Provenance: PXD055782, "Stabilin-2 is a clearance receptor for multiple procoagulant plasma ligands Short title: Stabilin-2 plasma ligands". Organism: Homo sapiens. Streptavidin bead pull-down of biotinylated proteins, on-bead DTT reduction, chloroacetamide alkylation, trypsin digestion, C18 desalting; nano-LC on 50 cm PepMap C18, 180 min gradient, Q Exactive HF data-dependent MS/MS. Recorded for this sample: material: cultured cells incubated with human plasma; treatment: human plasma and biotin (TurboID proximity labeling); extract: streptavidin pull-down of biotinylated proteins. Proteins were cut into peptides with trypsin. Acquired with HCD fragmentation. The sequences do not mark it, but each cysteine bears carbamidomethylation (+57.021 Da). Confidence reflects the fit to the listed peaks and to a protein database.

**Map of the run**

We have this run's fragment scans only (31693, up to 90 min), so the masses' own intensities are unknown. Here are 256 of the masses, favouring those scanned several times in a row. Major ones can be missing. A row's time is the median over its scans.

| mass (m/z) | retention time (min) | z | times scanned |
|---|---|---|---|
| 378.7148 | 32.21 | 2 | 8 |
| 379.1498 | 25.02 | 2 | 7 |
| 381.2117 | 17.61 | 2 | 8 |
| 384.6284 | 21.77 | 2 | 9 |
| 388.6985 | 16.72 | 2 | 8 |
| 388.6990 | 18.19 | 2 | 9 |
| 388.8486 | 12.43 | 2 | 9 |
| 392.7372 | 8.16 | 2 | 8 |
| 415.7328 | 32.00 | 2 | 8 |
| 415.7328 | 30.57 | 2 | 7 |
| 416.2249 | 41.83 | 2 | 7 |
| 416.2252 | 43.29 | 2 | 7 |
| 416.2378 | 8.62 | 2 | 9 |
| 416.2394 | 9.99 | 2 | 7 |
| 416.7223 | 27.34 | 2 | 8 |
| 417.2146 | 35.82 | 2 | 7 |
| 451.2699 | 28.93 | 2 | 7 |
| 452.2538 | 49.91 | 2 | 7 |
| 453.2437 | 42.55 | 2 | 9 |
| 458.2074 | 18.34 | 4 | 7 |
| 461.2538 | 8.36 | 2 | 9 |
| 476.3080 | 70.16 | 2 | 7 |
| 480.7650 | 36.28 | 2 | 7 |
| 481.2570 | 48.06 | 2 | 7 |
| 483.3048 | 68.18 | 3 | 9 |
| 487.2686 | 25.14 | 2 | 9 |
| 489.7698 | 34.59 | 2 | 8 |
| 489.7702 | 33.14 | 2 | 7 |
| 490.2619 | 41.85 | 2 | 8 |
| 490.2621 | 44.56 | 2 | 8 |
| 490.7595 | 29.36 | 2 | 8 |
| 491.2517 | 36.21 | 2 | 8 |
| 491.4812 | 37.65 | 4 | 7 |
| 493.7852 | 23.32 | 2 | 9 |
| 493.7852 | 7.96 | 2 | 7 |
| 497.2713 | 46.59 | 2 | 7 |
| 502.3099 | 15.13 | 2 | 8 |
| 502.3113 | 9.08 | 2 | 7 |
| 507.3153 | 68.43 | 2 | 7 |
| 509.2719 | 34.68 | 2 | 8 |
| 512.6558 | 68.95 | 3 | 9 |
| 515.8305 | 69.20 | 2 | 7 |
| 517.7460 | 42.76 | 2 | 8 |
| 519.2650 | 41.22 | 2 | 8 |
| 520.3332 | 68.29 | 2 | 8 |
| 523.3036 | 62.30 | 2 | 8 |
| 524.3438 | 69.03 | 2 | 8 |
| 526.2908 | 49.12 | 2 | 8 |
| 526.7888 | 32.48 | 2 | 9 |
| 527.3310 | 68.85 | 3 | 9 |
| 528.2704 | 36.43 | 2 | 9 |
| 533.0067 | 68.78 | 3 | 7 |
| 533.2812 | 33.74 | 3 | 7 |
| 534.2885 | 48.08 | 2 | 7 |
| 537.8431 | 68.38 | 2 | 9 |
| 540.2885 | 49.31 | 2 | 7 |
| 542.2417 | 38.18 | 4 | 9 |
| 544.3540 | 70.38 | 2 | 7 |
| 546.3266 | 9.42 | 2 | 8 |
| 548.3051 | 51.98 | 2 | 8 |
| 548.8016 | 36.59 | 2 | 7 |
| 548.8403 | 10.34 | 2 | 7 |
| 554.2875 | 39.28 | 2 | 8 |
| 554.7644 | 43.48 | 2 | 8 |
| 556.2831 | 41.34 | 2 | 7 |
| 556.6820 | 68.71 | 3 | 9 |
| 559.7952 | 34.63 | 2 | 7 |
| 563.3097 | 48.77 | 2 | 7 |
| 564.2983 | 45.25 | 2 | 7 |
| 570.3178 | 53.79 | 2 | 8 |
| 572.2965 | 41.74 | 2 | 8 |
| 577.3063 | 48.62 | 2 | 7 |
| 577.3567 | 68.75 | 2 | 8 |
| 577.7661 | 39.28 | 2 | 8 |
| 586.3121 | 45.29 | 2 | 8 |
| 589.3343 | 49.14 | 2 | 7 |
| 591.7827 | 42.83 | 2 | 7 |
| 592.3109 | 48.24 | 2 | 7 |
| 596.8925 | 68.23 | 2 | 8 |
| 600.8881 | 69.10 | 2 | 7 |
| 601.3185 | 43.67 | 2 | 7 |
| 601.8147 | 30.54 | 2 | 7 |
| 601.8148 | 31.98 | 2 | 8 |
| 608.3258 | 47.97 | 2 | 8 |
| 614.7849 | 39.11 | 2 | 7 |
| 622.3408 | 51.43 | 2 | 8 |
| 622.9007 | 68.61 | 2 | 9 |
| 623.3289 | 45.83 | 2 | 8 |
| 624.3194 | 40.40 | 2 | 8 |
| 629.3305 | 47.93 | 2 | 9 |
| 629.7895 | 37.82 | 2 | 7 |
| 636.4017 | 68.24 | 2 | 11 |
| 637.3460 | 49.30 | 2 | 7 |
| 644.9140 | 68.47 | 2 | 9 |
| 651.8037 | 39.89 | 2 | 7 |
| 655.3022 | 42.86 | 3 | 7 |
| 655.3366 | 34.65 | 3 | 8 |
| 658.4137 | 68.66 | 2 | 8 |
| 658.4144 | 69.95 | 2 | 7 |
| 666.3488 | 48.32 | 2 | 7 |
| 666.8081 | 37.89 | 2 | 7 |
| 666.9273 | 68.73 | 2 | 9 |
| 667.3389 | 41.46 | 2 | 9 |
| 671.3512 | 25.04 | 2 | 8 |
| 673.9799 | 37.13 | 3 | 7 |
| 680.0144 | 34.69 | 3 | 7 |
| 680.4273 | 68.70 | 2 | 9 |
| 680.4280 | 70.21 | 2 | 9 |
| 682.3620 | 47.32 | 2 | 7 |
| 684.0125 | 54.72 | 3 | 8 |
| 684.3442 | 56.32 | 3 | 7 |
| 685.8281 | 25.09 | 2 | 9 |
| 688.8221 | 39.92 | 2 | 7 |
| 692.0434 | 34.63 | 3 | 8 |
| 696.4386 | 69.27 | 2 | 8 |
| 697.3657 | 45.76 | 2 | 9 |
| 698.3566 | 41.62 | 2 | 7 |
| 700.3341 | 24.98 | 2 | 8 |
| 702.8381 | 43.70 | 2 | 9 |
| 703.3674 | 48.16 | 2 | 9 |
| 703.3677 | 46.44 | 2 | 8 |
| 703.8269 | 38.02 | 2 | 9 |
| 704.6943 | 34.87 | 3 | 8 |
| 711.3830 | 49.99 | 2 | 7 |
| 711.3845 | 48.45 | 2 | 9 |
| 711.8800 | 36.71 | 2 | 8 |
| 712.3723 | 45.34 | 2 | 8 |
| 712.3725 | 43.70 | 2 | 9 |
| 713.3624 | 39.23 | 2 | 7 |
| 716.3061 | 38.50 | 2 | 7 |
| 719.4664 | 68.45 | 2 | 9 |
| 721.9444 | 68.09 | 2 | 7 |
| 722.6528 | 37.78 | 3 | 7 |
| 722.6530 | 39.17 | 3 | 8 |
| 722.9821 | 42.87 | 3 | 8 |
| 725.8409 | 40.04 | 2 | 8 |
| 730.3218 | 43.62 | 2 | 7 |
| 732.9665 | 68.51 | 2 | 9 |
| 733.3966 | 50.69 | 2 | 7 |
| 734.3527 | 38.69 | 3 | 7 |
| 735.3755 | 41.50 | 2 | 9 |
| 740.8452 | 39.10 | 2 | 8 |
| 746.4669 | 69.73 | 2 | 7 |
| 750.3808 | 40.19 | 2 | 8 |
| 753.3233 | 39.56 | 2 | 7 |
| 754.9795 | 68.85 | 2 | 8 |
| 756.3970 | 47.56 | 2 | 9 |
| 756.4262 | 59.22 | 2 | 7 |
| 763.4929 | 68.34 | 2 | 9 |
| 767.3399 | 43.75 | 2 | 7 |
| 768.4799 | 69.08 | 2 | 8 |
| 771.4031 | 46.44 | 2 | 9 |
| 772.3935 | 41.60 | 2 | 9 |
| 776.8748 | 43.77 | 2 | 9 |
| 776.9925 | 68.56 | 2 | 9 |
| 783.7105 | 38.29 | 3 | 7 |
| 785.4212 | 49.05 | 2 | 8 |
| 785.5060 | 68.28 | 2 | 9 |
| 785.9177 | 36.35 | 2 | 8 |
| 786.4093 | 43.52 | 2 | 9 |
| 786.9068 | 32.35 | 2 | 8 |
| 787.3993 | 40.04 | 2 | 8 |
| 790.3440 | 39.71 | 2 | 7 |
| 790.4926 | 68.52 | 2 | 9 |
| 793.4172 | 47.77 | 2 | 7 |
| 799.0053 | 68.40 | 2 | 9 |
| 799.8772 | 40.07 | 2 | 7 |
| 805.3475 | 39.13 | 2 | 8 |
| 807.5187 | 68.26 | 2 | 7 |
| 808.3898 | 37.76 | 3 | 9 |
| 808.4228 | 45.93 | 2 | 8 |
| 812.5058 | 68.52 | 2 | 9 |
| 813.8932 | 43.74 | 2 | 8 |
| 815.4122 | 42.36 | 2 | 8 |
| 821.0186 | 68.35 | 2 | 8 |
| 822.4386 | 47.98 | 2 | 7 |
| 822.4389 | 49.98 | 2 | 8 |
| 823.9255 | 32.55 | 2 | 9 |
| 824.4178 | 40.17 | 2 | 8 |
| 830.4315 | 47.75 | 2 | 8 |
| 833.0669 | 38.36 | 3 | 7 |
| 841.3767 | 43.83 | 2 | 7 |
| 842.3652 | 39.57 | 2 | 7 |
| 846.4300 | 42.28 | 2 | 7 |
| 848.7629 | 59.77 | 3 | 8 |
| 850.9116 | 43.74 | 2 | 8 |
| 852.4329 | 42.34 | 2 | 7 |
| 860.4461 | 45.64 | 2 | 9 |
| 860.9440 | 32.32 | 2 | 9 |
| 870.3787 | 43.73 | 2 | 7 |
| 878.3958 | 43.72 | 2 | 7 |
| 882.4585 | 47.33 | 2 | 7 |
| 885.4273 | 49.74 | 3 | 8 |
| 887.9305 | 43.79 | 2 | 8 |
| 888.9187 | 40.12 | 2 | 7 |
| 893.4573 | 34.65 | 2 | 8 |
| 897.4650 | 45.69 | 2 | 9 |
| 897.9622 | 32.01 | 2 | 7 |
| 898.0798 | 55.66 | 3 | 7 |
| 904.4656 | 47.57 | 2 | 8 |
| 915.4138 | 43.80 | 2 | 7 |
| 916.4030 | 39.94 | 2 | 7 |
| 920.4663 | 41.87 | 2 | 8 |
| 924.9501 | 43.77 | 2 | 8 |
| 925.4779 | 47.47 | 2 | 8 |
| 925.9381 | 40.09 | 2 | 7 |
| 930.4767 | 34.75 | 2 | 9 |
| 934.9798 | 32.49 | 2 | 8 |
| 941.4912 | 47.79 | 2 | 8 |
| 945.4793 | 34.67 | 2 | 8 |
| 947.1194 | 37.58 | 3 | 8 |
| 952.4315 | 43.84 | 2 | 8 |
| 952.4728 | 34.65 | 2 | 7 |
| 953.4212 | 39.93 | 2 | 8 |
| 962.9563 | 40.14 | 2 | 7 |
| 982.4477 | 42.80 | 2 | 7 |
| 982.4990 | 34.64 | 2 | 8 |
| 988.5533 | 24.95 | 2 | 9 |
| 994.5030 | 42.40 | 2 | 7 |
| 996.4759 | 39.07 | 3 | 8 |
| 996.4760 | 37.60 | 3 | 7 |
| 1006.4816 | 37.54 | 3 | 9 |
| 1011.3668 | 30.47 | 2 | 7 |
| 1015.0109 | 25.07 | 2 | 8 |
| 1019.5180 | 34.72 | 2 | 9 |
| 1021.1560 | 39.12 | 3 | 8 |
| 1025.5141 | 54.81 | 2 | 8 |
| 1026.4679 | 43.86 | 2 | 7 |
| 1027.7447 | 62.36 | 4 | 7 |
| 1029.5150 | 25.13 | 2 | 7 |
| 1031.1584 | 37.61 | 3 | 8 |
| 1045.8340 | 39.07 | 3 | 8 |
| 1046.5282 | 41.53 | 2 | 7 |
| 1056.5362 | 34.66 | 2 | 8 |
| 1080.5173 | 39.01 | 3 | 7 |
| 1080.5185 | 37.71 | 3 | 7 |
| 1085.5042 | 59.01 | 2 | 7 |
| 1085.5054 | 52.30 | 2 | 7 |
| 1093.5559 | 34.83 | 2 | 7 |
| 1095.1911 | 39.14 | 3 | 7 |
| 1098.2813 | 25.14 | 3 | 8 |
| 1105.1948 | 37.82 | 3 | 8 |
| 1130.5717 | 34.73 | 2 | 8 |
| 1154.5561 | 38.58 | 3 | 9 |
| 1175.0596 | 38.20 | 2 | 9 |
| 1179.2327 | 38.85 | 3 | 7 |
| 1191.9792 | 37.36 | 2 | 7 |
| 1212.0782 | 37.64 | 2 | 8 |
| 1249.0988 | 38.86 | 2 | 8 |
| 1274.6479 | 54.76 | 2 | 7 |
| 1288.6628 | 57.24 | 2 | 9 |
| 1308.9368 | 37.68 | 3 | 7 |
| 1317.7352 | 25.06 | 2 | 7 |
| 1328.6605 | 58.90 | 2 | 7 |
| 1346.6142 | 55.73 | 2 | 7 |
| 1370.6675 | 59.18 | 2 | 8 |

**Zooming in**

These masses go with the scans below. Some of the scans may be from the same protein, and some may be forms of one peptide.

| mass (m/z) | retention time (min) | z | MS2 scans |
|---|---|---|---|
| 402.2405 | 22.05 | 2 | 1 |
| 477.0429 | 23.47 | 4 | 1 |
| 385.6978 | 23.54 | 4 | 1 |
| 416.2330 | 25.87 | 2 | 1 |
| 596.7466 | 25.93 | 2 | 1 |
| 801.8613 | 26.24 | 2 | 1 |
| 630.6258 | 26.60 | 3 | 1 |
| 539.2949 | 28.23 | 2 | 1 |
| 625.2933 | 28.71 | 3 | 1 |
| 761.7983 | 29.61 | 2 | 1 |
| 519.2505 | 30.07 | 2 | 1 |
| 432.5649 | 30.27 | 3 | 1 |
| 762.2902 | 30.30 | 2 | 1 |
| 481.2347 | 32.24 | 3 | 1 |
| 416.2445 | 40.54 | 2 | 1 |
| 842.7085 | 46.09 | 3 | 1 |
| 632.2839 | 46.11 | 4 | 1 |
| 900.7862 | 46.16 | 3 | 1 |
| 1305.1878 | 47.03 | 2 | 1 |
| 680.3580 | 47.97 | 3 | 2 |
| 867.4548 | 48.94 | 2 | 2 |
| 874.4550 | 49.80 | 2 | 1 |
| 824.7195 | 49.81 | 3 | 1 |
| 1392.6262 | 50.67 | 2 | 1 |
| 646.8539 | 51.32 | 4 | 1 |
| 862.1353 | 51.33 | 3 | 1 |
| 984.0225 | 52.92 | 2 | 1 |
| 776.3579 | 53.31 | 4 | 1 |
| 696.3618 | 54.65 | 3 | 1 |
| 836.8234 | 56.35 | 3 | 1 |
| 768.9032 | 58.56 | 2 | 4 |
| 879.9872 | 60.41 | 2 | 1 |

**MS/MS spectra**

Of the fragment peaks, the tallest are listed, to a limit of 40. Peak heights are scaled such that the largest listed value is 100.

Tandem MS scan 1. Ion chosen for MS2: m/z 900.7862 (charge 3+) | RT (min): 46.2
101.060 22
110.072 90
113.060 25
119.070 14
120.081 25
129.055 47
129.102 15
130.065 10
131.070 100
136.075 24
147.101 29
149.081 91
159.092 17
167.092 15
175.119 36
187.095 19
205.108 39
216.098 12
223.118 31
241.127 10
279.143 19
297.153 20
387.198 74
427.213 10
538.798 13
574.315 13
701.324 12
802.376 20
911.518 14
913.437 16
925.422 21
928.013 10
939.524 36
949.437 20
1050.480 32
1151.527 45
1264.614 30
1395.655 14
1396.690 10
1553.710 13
Annotated peaks:
y1+	175.119
y3+	387.198
y6+	701.324
y7+	802.376
y8+	949.437
y9+	1050.480
y10+	1151.527
y11+	1264.614
y12+	1395.655
y14+	1553.710
b8+	939.524
b9++	538.798
b10++	574.315
immonium H	110.072
immonium F	120.081
First choice: IIRQEEGLHAGTMLTTFTAQDPDR, confident, 99%
Source protein: Cadherin-2 (CDH2, P19022)

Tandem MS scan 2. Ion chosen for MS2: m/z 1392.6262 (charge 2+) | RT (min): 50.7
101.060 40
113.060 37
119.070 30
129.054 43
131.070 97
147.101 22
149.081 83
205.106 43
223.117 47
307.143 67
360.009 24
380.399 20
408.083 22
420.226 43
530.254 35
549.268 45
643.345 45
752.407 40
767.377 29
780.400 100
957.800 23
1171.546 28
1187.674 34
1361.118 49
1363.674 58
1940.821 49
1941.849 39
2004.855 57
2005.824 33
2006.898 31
Annotated peaks:
y2+	307.143
y3+	420.226
y4+	549.268
y6+	767.377
y17+	2004.855
b6+	530.254
b7+	643.345
b8+	780.400
a8+	752.407
First choice: TSAAQAIHPGCGFLSENM(+15.99)EFAELCK, fairly confident, 90%
Source protein: Methylcrotonoyl-CoA carboxylase subunit alpha, mitochondrial (MCCC1, Q96RQ3)

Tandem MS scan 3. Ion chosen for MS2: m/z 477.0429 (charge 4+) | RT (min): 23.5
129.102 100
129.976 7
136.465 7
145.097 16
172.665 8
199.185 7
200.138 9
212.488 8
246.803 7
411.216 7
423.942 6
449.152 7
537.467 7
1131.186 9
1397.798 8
Annotated peaks:
b2++	129.102
First choice: KKDGALHVIGSLAEILLK, tentative, 60%
Source protein: Importin-8 (IPO8, O15397), if the peptide is right

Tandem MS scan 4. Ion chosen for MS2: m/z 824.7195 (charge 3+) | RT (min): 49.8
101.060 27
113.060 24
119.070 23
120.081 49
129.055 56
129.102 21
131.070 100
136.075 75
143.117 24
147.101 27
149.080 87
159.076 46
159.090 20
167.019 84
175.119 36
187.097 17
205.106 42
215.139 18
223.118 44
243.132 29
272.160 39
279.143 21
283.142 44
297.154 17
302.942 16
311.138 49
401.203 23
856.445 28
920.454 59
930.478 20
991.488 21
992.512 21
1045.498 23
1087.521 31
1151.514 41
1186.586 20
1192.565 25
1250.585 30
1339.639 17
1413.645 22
Annotated peaks:
y1+	175.119
y8+	920.454
y9+	991.488
y10+	1151.514
y11+	1250.585
y12+	1413.645
b2+	159.076
b3+	272.160
b4+	401.203
y10-CH4SO+	1087.521
y11-CH4SO+	1186.586
immonium Y	136.075
First choice: TGLEMGDELLYVCAPGHIM(+15.99)GHR, fairly confident, 90%
Source protein: Sushi domain-containing protein 5 (SUSD5, O60279)

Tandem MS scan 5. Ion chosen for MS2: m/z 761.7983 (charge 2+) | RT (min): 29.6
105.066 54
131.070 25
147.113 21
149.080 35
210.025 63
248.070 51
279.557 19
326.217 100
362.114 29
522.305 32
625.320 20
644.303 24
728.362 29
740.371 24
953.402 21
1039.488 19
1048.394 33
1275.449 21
Annotated peaks:
y1+	147.113
y6+	644.303
y9+	1048.394
b2+	248.070
b3+	362.114
First choice: SCNLEDCPDNNGK, fairly confident, 90%
Source protein: A disintegrin and metalloproteinase with thrombospondin motifs 1 (ADAMTS1, Q9UHI8)

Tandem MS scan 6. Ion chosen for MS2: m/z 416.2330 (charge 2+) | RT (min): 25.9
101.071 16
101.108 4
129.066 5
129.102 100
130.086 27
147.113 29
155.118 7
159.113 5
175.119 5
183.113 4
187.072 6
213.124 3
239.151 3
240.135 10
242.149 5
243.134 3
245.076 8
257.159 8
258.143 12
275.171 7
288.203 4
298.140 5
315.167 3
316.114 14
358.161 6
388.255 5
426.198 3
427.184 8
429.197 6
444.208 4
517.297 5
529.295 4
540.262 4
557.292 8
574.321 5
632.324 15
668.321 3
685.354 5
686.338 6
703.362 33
Annotated peaks:
y1+	147.113
y2+	275.171
y3+	388.255
y4+	517.297
y5+	632.324
y6+	703.362
b3+	315.167
b4+	444.208
b5+	557.292
b6+	685.354
y1-H2O+	129.102
y1-NH3+	130.086
y2-H2O+	257.159
y2-NH3+	258.143
y6-NH3+	686.338
b2-NH3+	183.113
b3-NH3+	298.140
b4-H2O+	426.198
b4-NH3+	427.184
b5-NH3+	540.262
b6-NH3+	668.321
a1+	101.108
a5+	529.295
int(AD)	187.072
int(LQ)	242.149
int(EL)	243.134
int(DE)	245.076
int(ADE)	316.114
int(DEL)	358.161
int(ADEL)	429.197
immonium Q	101.071
First choice: KADELQK, confident, 99%
Source protein: Nucleobindin-2 (NUCB2, P80303)

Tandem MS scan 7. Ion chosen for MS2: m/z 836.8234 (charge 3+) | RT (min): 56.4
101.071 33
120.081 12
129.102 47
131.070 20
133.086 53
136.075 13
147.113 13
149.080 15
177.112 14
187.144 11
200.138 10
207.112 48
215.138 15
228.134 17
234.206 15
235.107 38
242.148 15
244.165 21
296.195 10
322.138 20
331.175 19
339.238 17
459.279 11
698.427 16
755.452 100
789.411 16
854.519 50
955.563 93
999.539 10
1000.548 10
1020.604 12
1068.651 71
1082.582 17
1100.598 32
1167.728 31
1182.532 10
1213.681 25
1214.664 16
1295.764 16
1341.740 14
Annotated peaks:
y1+	147.113
y2+	244.165
y6+	698.427
y7+	755.452
y8+	854.519
y9+	955.563
y10+	1068.651
y11+	1167.728
y12+	1295.764
b2+	235.107
b3+	322.138
b7+	789.411
b9+	999.539
b10+	1100.598
b11+	1213.681
b12+	1341.740
y1-H2O+	129.102
b10-H2O+	1082.582
a2+	207.112
int(LT-CO)	187.144
int(QV-CO)	200.138
int(LT)	215.138
int(QV)	228.134
int(IQ)	242.148
int(PLK)	339.238
immonium Q	101.071
immonium F	120.081
b9+ iso1	1000.548
First choice: SFSPLKEPLTIQVLTVGNALRPK, confident, 99%
Source protein: A disintegrin and metalloproteinase with thrombospondin motifs 1 (ADAMTS1, Q9UHI8)

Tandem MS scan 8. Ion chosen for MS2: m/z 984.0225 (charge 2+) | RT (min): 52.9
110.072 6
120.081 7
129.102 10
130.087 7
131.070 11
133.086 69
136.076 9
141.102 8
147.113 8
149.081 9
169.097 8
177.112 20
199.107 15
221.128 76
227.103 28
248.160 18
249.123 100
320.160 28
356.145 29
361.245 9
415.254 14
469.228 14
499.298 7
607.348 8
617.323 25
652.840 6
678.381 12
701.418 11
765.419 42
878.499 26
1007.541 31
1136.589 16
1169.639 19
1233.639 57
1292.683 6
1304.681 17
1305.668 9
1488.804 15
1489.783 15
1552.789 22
Annotated peaks:
y1+	147.113
y2+	248.160
y3+	361.245
y5+	607.348
y6+	678.381
y7+	765.419
y8+	878.499
y9+	1007.541
y10+	1136.589
y11+	1233.639
y11++	617.323
y12+	1304.681
y12++	652.840
y14+	1552.789
y1-H2O+	129.102
y1-NH3+	130.087
y7-CH4SO+	701.418
y11-CH4SO+	1169.639
int(TFA)	320.160
int(PEE)	356.145
int(PEEI)	469.228
immonium F	120.081
First choice: GQTKTFAPEEISAM(+15.99)VLTK, fairly confident, 90%
Source protein: Endoplasmic reticulum chaperone BiP (HSPA5, P11021)

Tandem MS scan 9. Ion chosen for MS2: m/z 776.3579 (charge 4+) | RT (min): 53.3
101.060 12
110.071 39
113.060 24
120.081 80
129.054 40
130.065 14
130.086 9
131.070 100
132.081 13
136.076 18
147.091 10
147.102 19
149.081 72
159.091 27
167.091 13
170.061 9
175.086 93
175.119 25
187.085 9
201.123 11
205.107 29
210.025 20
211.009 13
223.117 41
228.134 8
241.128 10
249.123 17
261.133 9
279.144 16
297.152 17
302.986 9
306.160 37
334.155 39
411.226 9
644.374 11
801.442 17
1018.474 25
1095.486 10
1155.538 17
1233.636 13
Annotated peaks:
y1+	175.119
y5+	644.374
y9+	1018.474
y10+	1155.538
b2+	334.155
a2+	306.160
immonium H	110.071
immonium F	120.081
immonium Y	136.076
immonium W	159.091
First choice: FWEVISDEHGIDPTGTYHGDSDLQLDR, tentative, 60%
Source protein: Tubulin beta chain (TUBB, P07437), if the peptide is right

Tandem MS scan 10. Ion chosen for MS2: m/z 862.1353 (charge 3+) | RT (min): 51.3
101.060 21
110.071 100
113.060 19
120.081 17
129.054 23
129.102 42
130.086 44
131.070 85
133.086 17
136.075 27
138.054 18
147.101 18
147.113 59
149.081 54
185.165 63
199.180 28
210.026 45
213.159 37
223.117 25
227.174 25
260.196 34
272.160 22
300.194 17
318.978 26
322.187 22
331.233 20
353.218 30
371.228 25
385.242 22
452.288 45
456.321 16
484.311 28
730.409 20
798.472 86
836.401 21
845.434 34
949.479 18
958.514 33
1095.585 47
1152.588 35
Annotated peaks:
y1+	147.113
y2+	260.196
y3+	331.233
y7+	730.409
y8+	845.434
y9+	958.514
y10+	1095.585
b2+	213.159
b3+	300.194
b4+	371.228
b5+	484.311
y1-H2O+	129.102
y1-NH3+	130.086
b4-H2O+	353.218
a2+	185.165
a5+	456.321
int(LI-CO)	199.180
int(LI)	227.174
int(LSA)	272.160
int(LSAL)	385.242
immonium H	110.071
First choice: VLSALIGHTNCPLIHLDGENVAIK, fairly confident, 90%
Source protein: Leukemia inhibitory factor receptor (LIFR, P42702)

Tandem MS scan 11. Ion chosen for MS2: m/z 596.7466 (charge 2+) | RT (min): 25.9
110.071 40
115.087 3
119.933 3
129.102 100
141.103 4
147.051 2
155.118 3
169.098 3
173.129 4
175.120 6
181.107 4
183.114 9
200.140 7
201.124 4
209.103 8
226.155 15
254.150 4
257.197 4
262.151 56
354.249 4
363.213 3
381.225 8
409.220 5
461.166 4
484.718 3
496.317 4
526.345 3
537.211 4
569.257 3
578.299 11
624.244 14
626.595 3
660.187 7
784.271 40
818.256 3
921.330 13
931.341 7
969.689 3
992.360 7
Annotated peaks:
y1+	175.120
y2+	262.151
y4+	537.211
y5+	624.244
y6+	784.271
y7+	921.330
y7++	461.166
y8+	992.360
b2+	201.124
b4+	409.220
b5+	569.257
b8+	931.341
b2-H2O+	183.114
b3-H2O+	254.150
a2+	173.129
a4+	381.225
int(AH-CO)	181.107
int(AH)	209.103
immonium H	110.071
First choice: LSAHCSCDSR, confident, 99%
Source protein: Transforming growth factor beta-1 proprotein (TGFB1, P01137)

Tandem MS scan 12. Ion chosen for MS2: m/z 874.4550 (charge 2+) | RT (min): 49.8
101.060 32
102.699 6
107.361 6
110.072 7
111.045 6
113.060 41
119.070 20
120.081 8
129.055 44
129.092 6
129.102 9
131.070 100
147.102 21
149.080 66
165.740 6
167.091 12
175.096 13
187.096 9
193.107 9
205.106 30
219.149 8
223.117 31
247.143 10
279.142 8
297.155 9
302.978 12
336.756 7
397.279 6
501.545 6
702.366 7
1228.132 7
Annotated peaks: none
First choice: none found

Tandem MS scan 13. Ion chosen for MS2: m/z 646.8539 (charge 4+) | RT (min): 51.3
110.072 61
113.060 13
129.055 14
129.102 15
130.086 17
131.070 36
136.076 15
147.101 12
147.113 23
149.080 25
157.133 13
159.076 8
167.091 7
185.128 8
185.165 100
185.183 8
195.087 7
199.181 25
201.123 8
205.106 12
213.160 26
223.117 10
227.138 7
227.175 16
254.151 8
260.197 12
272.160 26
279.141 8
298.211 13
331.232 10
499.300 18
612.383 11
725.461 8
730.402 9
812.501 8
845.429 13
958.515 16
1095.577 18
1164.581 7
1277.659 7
Same neutral mass as scan 10, at another charge and at about the same time. Shared peaks include that scan's b2+, y1+, y2+, y3+, y7+, y8+, y9+ and y10+.
Annotated peaks:
y1+	147.113
y2+	260.197
y3+	331.232
y7+	730.402
y8+	845.429
y9+	958.515
y10+	1095.577
b2+	213.160
y1-H2O+	129.102
y1-NH3+	130.086
a2+	185.165
int(AL-CO)	157.133
int(SA)	159.076
int(GH-CO)	167.091
int(AL)	185.128
int(GH)	195.087
int(LI-CO)	199.181
int(LS)	201.123
int(LI)	227.175
int(LSA-H2O)	254.151
int(LSA)	272.160
int(ALI)	298.211
immonium H	110.072
First choice: VLSALIGHTNCPLIHLDGENVAIK, fairly confident, 90%
Source protein: Leukemia inhibitory factor receptor (LIFR, P42702)

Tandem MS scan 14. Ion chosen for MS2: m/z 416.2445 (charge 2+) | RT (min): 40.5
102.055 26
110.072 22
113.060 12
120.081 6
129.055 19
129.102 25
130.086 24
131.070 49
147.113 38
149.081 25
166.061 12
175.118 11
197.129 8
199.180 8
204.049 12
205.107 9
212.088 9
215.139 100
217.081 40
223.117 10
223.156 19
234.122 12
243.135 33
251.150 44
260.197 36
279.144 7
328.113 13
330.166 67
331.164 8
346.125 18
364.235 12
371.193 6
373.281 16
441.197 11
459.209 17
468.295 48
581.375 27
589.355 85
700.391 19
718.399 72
Annotated peaks:
y1+	147.113
y2+	260.197
y3+	373.281
y5+	589.355
y6+	718.399
b2+	243.135
b3+	330.166
b4+	459.209
y1-H2O+	129.102
y1-NH3+	130.086
y6-H2O+	700.391
b4-H2O+	441.197
a2+	215.139
int(ES)	217.081
int(ESE-H2O)	328.113
int(ESE)	346.125
immonium E	102.055
First choice: LESELIK, confident, 98%
Source protein: Prolyl 3-hydroxylase 2 (P3H2, Q8IVL5)

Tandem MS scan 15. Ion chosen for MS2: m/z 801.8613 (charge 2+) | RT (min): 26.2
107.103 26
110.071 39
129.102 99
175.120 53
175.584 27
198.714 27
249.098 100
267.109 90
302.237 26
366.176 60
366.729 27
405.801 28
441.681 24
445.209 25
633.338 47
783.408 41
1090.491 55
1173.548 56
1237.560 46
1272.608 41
Annotated peaks:
y1+	175.120
y5+	633.338
y9+	1090.491
y10+	1237.560
b2+	267.109
b3+	366.176
y10-CH4SO+	1173.548
b2-H2O+	249.098
immonium H	110.071
First choice: EHVM(+15.99)NEVDTNKDR, fairly confident, 90%
Source protein: Nucleobindin-2 (NUCB2, P80303)

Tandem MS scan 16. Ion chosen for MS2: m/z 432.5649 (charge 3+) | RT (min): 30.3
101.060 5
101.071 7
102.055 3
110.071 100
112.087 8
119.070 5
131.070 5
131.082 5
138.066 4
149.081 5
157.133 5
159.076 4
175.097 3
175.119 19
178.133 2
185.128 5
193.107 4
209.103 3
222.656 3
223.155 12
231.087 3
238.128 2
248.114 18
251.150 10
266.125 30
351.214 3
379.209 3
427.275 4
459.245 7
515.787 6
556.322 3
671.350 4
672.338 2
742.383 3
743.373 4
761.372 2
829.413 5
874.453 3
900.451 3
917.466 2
Annotated peaks:
y1+	175.119
y3++	222.656
y8++	459.245
y9++	515.787
b3+	266.125
b4+	379.209
y3-NH3+	427.275
y4-NH3+	556.322
y5-NH3+	671.350
y6-NH3+	742.383
y7-NH3+	829.413
y8-NH3+	900.451
b3-H2O+	248.114
a2+	101.071
a3+	238.128
a4+	351.214
int(AS-CO)	131.082
int(LA-CO)	157.133
int(AS)	159.076
int(LA)	185.128
int(AH)	209.103
int(HL-CO)	223.155
int(HL)	251.150
immonium E	102.055
immonium H	110.071
immonium R-NH3	112.087
First choice: GAHLASADELRR, fairly confident, 90%
Source protein: Sushi domain-containing protein 5 (SUSD5, O60279)

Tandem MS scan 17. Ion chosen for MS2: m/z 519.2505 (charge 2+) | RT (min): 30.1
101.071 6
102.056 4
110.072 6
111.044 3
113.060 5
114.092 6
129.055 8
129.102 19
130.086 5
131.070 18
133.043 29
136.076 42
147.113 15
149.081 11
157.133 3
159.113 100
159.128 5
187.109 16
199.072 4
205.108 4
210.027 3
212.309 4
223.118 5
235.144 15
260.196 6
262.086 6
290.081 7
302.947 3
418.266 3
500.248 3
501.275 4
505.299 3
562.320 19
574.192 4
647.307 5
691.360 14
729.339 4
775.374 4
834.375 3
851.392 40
Annotated peaks:
y1+	147.113
y2+	260.196
y4+	418.266
y5+	505.299
y6+	562.320
y7+	691.360
y8+	851.392
b2+	187.109
y1-H2O+	129.102
y1-NH3+	130.086
y8-NH3+	834.375
a2+	159.113
int(CE-CO)	262.086
int(CE)	290.081
immonium E	102.056
immonium C(cam)	133.043
First choice: SVCEGSSALK, confident, 99%
Source protein: Leukemia inhibitory factor receptor (LIFR, P42702)

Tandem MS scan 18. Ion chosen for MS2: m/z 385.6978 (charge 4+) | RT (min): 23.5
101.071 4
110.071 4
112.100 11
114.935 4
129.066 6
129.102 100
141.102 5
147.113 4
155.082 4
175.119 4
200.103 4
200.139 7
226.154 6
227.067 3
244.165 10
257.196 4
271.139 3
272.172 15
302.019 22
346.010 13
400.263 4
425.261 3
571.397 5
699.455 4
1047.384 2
Annotated peaks:
y1+	175.119
b2+	257.196
b2++	129.102
immonium Q	101.071
First choice: KKNCTYNQVQTR, tentative, 45%
Source protein: Transcription elongation factor A protein 3 (TCEA3, O75764), if the peptide is right

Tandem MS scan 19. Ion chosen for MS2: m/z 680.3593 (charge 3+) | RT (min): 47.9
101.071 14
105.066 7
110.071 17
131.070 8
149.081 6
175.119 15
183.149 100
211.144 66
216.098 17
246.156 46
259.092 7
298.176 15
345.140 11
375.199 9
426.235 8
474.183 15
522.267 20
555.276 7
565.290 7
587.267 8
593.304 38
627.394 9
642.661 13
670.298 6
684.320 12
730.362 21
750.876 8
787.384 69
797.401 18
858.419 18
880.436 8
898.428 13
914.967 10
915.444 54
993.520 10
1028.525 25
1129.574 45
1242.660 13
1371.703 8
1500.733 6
Annotated peaks:
y1+	175.119
y2+	246.156
y3+	375.199
y4+	522.267
y5+	593.304
y6+	730.362
y7+	787.384
y8+	915.444
y9+	1028.525
y10+	1129.574
y10++	565.290
y11+	1242.660
y12+	1371.703
y13+	1500.733
y13++	750.876
y15++	858.419
y16++	914.967
y17+++	642.661
b2+	211.144
b7+	797.401
b9-H2O+	993.520
a2+	183.149
int(SQ)	216.098
int(EE)	259.092
int(PLS)	298.176
int(SQE)	345.140
int(PLSQ)	426.235
int(SQEE)	474.183
int(PLSQE)	555.276
int(PLSQEE)	684.320
immonium Q	101.071
immonium H	110.071
First choice: IPLSQEEITLQGHAFEAR, confident, 99%
Source protein: Methylcrotonoyl-CoA carboxylase subunit alpha, mitochondrial (MCCC1, Q96RQ3)

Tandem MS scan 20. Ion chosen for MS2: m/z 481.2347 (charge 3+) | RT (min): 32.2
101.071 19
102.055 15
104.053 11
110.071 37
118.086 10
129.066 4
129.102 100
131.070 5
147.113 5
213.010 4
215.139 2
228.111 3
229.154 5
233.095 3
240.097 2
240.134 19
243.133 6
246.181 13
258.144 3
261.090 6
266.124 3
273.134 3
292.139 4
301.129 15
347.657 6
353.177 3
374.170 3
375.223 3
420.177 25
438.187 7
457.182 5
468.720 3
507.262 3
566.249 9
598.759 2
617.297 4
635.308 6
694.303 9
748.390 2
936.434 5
Annotated peaks:
y1+	118.086
y2+	246.181
y3+	375.223
y5+	635.308
y6+	748.390
b2+	301.129
b3+	438.187
b4+	566.249
b5+	694.303
b5++	347.657
b7+	936.434
b7++	468.720
b9++	598.759
y2-NH3+	229.154
y5-H2O+	617.297
b3-H2O+	420.177
a2+	273.134
int(IE-CO)	215.139
int(EM-CO)	233.095
int(EK-H2O)	240.134
int(IE)	243.133
int(EK)	258.144
int(EM)	261.090
int(HQ)	266.124
immonium Q	101.071
immonium E	102.055
immonium M	104.053
immonium H	110.071
First choice: HYHQQIEMEKV, confident, 99%
Source protein: Sushi domain-containing protein 5 (SUSD5, O60279)

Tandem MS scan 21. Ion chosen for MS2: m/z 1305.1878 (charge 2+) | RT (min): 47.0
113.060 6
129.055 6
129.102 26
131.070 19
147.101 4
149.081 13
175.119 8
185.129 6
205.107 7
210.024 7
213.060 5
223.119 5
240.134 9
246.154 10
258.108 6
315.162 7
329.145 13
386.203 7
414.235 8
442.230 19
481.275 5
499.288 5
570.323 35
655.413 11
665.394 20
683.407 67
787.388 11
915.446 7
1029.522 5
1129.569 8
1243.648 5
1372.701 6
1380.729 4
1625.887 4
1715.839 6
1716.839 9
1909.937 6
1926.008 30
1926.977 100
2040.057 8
Relative to scan 19, the neutral mass is about 570.30 Da heavier. Recurring here: that scan's y1+, y2+ and y7+.
Annotated peaks:
y1+	175.119
y2+	246.154
y7+	787.388
y9+	1029.522
y11+	1243.648
y12+	1372.701
y15+	1716.839
y16++	915.446
y17+	1926.977
y18+	2040.057
b2+	185.129
b5+	442.230
b6+	570.323
b7+	683.407
y17-NH3+	1909.937
b7-H2O+	665.394
a5+	414.235
a7+	655.413
int(QE)	258.108
int(AAGE)	329.145
int(AGEK)	386.203
First choice: IAAGEKIPLSQEEITLQ(+0.98)GHAFEAR, tentative, 55%; else IAAGEKIPLSQ(+0.98)EEITLQGHAFEAR, doubtful, 5%
Source protein: Methylcrotonoyl-CoA carboxylase subunit alpha, mitochondrial (MCCC1, Q96RQ3), if the peptide is right

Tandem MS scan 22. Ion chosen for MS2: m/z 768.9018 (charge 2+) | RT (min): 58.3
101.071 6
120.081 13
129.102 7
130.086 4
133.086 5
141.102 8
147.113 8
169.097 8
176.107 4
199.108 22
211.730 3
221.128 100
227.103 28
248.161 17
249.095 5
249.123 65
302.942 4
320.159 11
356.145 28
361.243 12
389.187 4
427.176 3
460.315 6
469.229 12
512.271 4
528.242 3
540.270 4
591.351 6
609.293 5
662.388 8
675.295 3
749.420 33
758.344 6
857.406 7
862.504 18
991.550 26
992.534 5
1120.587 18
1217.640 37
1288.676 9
Relative to scan 8, this peptide measures about 430.24 Da lighter. The peaks in common include that scan's y1+, y2+ and y3+.
Annotated peaks:
y1+	147.113
y2+	248.161
y3+	361.243
y4+	460.315
y5+	591.351
y6+	662.388
y7+	749.420
y8+	862.504
y9+	991.550
y10+	1120.587
y11+	1217.640
y12+	1288.676
b2+	249.123
b3+	320.159
b6+	675.295
y1-H2O+	129.102
y1-NH3+	130.086
b5-H2O+	528.242
b8-H2O+	857.406
a2+	221.128
int(AP-CO)	141.102
int(AP)	169.097
int(PE-CO)	199.108
int(PE)	227.103
int(PEE)	356.145
int(SAMV)	389.187
int(PEEI)	469.229
immonium F	120.081
First choice: TFAPEEISAMVLTK, confident, 99%
Source protein: Endoplasmic reticulum chaperone BiP (HSPA5, P11021)

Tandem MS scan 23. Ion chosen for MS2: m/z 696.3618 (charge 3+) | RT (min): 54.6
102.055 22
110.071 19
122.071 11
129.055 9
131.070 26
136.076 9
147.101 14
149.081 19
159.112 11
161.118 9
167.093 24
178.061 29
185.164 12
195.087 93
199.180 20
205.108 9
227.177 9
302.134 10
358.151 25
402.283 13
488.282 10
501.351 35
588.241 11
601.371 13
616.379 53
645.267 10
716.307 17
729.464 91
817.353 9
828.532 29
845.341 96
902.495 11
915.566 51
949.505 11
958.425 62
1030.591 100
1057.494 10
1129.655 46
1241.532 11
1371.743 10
Annotated peaks:
y3+	402.283
y4+	501.351
y5+	616.379
y6+	729.464
y7+	828.532
y8+	915.566
y9+	1030.591
y10+	1129.655
b2+	195.087
b3+	358.151
b5+	588.241
b6+	645.267
b7+	716.307
b8+	845.341
b9+	958.425
b10+	1057.494
b12-H2O+	1241.532
a2+	167.093
a8+	817.353
int(VDS)	302.134
immonium E	102.055
immonium H	110.071
immonium Y	136.076
First choice: GHYTEGAELVDSVLDVVRK, confident, 99%
Source protein: Tubulin beta chain (TUBB, P07437) (or a close relative)

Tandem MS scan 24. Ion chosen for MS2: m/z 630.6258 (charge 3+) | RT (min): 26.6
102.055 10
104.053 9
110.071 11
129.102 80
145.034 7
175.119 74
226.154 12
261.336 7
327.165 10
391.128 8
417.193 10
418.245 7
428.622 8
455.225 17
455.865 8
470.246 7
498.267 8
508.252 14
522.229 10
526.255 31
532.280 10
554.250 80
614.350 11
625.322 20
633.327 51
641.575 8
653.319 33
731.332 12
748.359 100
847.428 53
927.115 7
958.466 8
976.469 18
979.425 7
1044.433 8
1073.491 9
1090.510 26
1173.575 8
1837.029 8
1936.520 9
Against scan 15, the neutral mass is about 287.15 Da heavier. The peaks in common include scan 15's y1+, y5+ and y9+. Moved by the same mass: scan 15's b2+ to 554.250 (b4+ here), b3+ to 653.319 (b5+ here).
Annotated peaks:
y1+	175.119
y3+	418.245
y4+	532.280
y5+	633.327
y6+	748.359
y7+	847.428
y8+	976.469
y9+	1090.510
b3+	417.193
b4+	554.250
b5+	653.319
b5++	327.165
b8++	522.229
y6-NH3+	731.332
y8-H2O+	958.466
y9-NH3+	1073.491
a4+	526.255
a5+	625.322
int(M(+15.99)NE)	391.128
immonium E	102.055
immonium M	104.053
immonium H	110.071
First choice: MREHVM(+15.99)NEVDTNKDR, confident, 99%
Source protein: Nucleobindin-2 (NUCB2, P80303)

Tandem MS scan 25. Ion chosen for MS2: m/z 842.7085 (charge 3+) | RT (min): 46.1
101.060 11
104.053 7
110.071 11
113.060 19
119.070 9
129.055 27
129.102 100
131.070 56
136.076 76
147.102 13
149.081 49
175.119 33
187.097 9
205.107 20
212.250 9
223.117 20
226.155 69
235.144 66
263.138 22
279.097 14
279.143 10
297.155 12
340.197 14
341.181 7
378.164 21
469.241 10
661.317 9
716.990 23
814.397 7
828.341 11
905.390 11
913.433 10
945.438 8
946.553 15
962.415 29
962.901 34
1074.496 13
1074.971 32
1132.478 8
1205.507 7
Annotated peaks:
y1+	175.119
y10++	661.317
y14++	905.390
y15++	962.415
y17++	1074.971
y17+++	716.990
y18++	1132.478
b2+	263.138
b3+	378.164
b10+	1205.507
y6-NH3+	814.397
y7-NH3+	945.438
y8-NH3+	1074.496
a2+	235.144
int(PKN)	340.197
int(DPK)	341.181
int(PKNE)	469.241
immonium M	104.053
immonium Y	136.076
First choice: VYDPKNEEDDMVEMEEERLR, fairly confident, 90%
Source protein: Nucleobindin-2 (NUCB2, P80303)

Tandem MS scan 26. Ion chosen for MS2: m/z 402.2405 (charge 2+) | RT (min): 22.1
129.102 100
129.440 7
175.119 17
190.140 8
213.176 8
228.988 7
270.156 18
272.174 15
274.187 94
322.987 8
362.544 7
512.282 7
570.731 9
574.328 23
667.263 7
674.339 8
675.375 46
Annotated peaks:
y1+	175.119
y2+	274.187
y5+	574.328
y6+	675.375
b5-H2O+	512.282
First choice: KTGKDVR, confident, 99%
Source protein: Endoplasmic reticulum chaperone BiP (HSPA5, P11021)

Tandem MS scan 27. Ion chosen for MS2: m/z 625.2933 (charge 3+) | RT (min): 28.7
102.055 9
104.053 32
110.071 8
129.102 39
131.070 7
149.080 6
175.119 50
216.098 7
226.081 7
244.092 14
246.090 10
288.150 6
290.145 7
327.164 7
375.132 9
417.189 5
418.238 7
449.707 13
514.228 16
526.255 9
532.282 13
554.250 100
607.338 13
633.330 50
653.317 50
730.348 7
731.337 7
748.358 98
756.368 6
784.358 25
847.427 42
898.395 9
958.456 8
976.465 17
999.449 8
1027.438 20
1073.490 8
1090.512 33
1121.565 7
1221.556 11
Relative to scan 24, this peptide measures about 16.00 Da lighter. Recurring here: that scan's y1+, y3+, y4+, y5+, y6+, y7+, y8+ and y9+. Shifted by that mass, divided by the ion's charge: scan 24's b8++ to 514.228.
Annotated peaks:
y1+	175.119
y2+	290.145
y3+	418.238
y4+	532.282
y5+	633.330
y6+	748.358
y7+	847.427
y8+	976.465
y9+	1090.512
y10+	1221.556
b2+	288.150
b3+	417.189
b4+	554.250
b5+	653.317
b5++	327.164
b6+	784.358
b7+	898.395
b7++	449.707
b8+	1027.438
b8++	514.228
y6-H2O+	730.348
y6-NH3+	731.337
y8-H2O+	958.456
y9-NH3+	1073.490
a4+	526.255
a6+	756.368
a8+	999.449
int(TN)	216.098
int(NE-H2O)	226.081
int(NE)	244.092
int(MN)	246.090
int(MNE)	375.132
immonium E	102.055
immonium M	104.053
immonium H	110.071
First choice: MREHVMNEVDTNKDR, confident, 99%
Source protein: Nucleobindin-2 (NUCB2, P80303)

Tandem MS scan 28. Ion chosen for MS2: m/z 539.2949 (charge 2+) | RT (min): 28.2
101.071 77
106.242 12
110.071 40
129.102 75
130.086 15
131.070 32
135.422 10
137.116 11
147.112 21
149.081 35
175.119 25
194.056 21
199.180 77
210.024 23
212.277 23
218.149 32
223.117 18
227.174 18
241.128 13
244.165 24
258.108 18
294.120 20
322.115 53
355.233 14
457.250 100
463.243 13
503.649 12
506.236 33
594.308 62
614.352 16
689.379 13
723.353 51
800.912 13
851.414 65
Annotated peaks:
y1+	175.119
y4+	457.250
y5+	594.308
y6+	723.353
y7+	851.414
b2+	227.174
b3+	355.233
a2+	199.180
int(QE)	258.108
immonium Q	101.071
immonium H	110.071
First choice: LLQEHPNAR, confident, 99%
Source protein: C-type natriuretic peptide (NPPC, P23582)

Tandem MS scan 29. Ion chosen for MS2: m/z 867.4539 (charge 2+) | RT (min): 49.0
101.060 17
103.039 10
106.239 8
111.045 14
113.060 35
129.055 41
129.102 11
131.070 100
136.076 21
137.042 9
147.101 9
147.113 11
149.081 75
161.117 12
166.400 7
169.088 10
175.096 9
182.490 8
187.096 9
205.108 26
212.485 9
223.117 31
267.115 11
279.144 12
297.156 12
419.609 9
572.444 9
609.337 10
Annotated peaks: none
First choice: unidentified

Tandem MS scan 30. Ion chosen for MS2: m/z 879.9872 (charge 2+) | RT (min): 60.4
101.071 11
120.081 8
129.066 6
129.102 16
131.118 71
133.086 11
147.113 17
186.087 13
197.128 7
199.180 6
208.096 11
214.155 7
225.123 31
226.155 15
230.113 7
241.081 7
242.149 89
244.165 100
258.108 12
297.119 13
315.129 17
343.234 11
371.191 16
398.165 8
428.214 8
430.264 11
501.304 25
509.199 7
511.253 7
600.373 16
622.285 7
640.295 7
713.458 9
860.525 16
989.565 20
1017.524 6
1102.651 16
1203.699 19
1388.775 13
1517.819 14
Annotated peaks:
y1+	147.113
y2+	244.165
y3+	343.234
y4+	430.264
y5+	501.304
y6+	600.373
y7+	713.458
y8+	860.525
y9+	989.565
y10+	1102.651
y11+	1203.699
y13+	1388.775
y14+	1517.819
b2+	242.149
b3+	371.191
b4+	428.214
y1-H2O+	129.102
y2-H2O+	226.155
b2-NH3+	225.123
b6-NH3+	640.295
a2+	214.155
int(GQ)	186.087
int(VP)	197.128
int(QT)	230.113
int(QE)	258.108
int(QEG-H2O)	297.119
int(QEG)	315.129
immonium Q	101.071
immonium F	120.081
First choice: LQEGQTLEFLVASVPK, confident, 99%
Source protein: Laminin subunit beta-2 (LAMB2, P55268)

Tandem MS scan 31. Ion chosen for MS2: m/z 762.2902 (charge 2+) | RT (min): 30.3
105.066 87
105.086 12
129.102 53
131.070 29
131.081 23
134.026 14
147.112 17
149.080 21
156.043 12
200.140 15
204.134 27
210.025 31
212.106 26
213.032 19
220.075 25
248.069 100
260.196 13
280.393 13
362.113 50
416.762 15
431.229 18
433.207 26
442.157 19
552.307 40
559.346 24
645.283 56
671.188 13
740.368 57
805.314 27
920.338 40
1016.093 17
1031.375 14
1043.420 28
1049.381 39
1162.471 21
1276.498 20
Against scan 5, this peptide measures about 0.98 Da heavier. Recurring here: scan 5's b2+, b3+ and y1+. Moved by the same mass: that scan's y6+ to 645.283, y9+ to 1049.381.
Annotated peaks:
y1+	147.112
y2+	204.134
y4+	433.207
y6+	645.283
y7+	805.314
y8+	920.338
y9+	1049.381
y10+	1162.471
y11+	1276.498
b2+	248.069
b3+	362.113
y1-H2O+	129.102
y9-H2O+	1031.375
a2+	220.075
int(PDNN(+0.98))	442.157
First choice: SCNLEDCPDNN(+0.98)GK, fairly confident, 90%; else SCNLEDCPDN(+0.98)NGK, doubtful, 5%
Source protein: A disintegrin and metalloproteinase with thrombospondin motifs 1 (ADAMTS1, Q9UHI8)

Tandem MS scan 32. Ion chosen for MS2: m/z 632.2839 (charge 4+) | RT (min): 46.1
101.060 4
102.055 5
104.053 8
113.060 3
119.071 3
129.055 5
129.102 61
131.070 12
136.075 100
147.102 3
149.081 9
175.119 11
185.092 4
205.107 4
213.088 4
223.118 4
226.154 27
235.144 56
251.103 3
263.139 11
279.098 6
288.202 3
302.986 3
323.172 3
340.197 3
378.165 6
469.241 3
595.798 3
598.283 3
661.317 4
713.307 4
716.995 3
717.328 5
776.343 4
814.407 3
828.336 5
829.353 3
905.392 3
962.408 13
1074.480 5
The same neutral mass as scan 25, at another charge and at about the same time. The peaks in common include scan 25's b2+, b3+, y1+, y10++, y14++, y15++ and y17+++.
Annotated peaks:
y1+	175.119
y2+	288.202
y9++	595.798
y10++	661.317
y12++	776.343
y14++	905.392
y15++	962.408
y17+++	716.995
b2+	263.139
b3+	378.165
y6-NH3+	814.407
y8-NH3+	1074.480
a2+	235.144
int(DP-CO)	185.092
int(DP)	213.088
int(PK)	226.154
int(YD-CO)	251.103
int(YD)	279.098
int(PKN)	340.197
int(PKNE)	469.241
int(PKNEE)	598.283
int(PKNEED)	713.307
immonium E	102.055
immonium M	104.053
immonium Y	136.075
y17+++ iso1	717.328
First choice: VYDPKNEEDDMVEMEEERLR, fairly confident, 90%
Source protein: Nucleobindin-2 (NUCB2, P80303)

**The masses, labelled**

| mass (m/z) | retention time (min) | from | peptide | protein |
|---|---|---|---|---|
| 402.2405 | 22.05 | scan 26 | KTGKDVR | HSPA5 |
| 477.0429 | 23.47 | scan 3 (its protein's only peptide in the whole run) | KKDGALHVIGSLAEILLK (uncertain) | IPO8, if the peptide is right (rests on one peptide) |
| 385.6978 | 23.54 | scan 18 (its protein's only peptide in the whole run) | KKNCTYNQVQTR (only a guess) | TCEA3, if the peptide is right (rests on one peptide) |
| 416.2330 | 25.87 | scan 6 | KADELQK | NUCB2 |
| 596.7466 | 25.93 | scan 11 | LSAHCSCDSR | TGFB1 |
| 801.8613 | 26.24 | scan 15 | EHVM(+15.99)NEVDTNKDR | NUCB2 |
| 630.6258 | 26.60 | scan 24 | MREHVM(+15.99)NEVDTNKDR | NUCB2 |
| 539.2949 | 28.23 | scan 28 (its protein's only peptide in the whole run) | LLQEHPNAR | NPPC (rests on one peptide) |
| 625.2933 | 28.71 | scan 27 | MREHVMNEVDTNKDR | NUCB2 |
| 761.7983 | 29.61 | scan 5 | SCNLEDCPDNNGK | ADAMTS1 |
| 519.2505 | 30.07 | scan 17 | SVCEGSSALK | LIFR |
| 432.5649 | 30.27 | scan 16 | GAHLASADELRR | SUSD5 |
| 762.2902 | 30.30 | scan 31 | SCNLEDCPDNN(+0.98)GK (site uncertain) | ADAMTS1 |
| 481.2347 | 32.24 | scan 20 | HYHQQIEMEKV | SUSD5 |
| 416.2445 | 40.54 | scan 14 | LESELIK | P3H2 |
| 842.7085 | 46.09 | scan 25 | VYDPKNEEDDMVEMEEERLR | NUCB2 |
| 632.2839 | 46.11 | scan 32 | VYDPKNEEDDMVEMEEERLR | NUCB2 |
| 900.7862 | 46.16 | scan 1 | IIRQEEGLHAGTMLTTFTAQDPDR | CDH2 |
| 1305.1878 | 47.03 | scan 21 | IAAGEKIPLSQEEITLQ(+0.98)GHAFEAR (uncertain) | MCCC1, if the peptide is right |
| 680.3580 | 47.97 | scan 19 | IPLSQEEITLQGHAFEAR | MCCC1 |
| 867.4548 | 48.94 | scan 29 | unknown | - |
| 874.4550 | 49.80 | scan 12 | unknown | - |
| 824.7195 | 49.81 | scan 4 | TGLEMGDELLYVCAPGHIM(+15.99)GHR | SUSD5 |
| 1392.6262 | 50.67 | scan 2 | TSAAQAIHPGCGFLSENM(+15.99)EFAELCK | MCCC1 |
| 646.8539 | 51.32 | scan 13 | VLSALIGHTNCPLIHLDGENVAIK | LIFR |
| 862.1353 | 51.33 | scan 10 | VLSALIGHTNCPLIHLDGENVAIK | LIFR |
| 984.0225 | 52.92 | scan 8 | GQTKTFAPEEISAM(+15.99)VLTK | HSPA5 |
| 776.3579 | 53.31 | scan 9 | FWEVISDEHGIDPTGTYHGDSDLQLDR (uncertain) | TUBB, if the peptide is right |
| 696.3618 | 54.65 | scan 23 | GHYTEGAELVDSVLDVVRK | TUBB (or a close relative) |
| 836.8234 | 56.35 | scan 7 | SFSPLKEPLTIQVLTVGNALRPK | ADAMTS1 |
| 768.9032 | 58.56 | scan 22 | TFAPEEISAMVLTK | HSPA5 |
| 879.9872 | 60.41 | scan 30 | LQEGQTLEFLVASVPK | LAMB2 |

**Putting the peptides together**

- Scans 2 and 19: 2 peptides of Methylcrotonoyl-CoA carboxylase subunit alpha, mitochondrial (MCCC1, Q96RQ3). These scans cover residues 119-143 and 368-385 of its 725 residues. Scan 21 may belong here too.
- Scans 4, 16 and 20: 3 peptides of Sushi domain-containing protein 5 (SUSD5, O60279). These scans cover residues 65-76, 155-176 and 619-629 of its 629 residues.
- Scans 5, 7 and 31: 2 peptides of A disintegrin and metalloproteinase with thrombospondin motifs 1 (ADAMTS1, Q9UHI8). These scans cover residues 607-619 and 813-835 of its 967 residues.
- Scans 6, 15, 24, 25, 27 and 32: 4 peptides of Nucleobindin-2 (NUCB2, P80303). These scans cover residues 277-311 and 364-370 of its 420 residues.
- Scans 8, 22 and 26: 3 peptides of Endoplasmic reticulum chaperone BiP (HSPA5, P11021). These scans cover residues 135-152 and 273-279 of its 654 residues.
- Scans 10, 13 and 17: 2 peptides of Leukemia inhibitory factor receptor (LIFR, P42702). These scans cover residues 277-300 and 887-896 of its 1097 residues.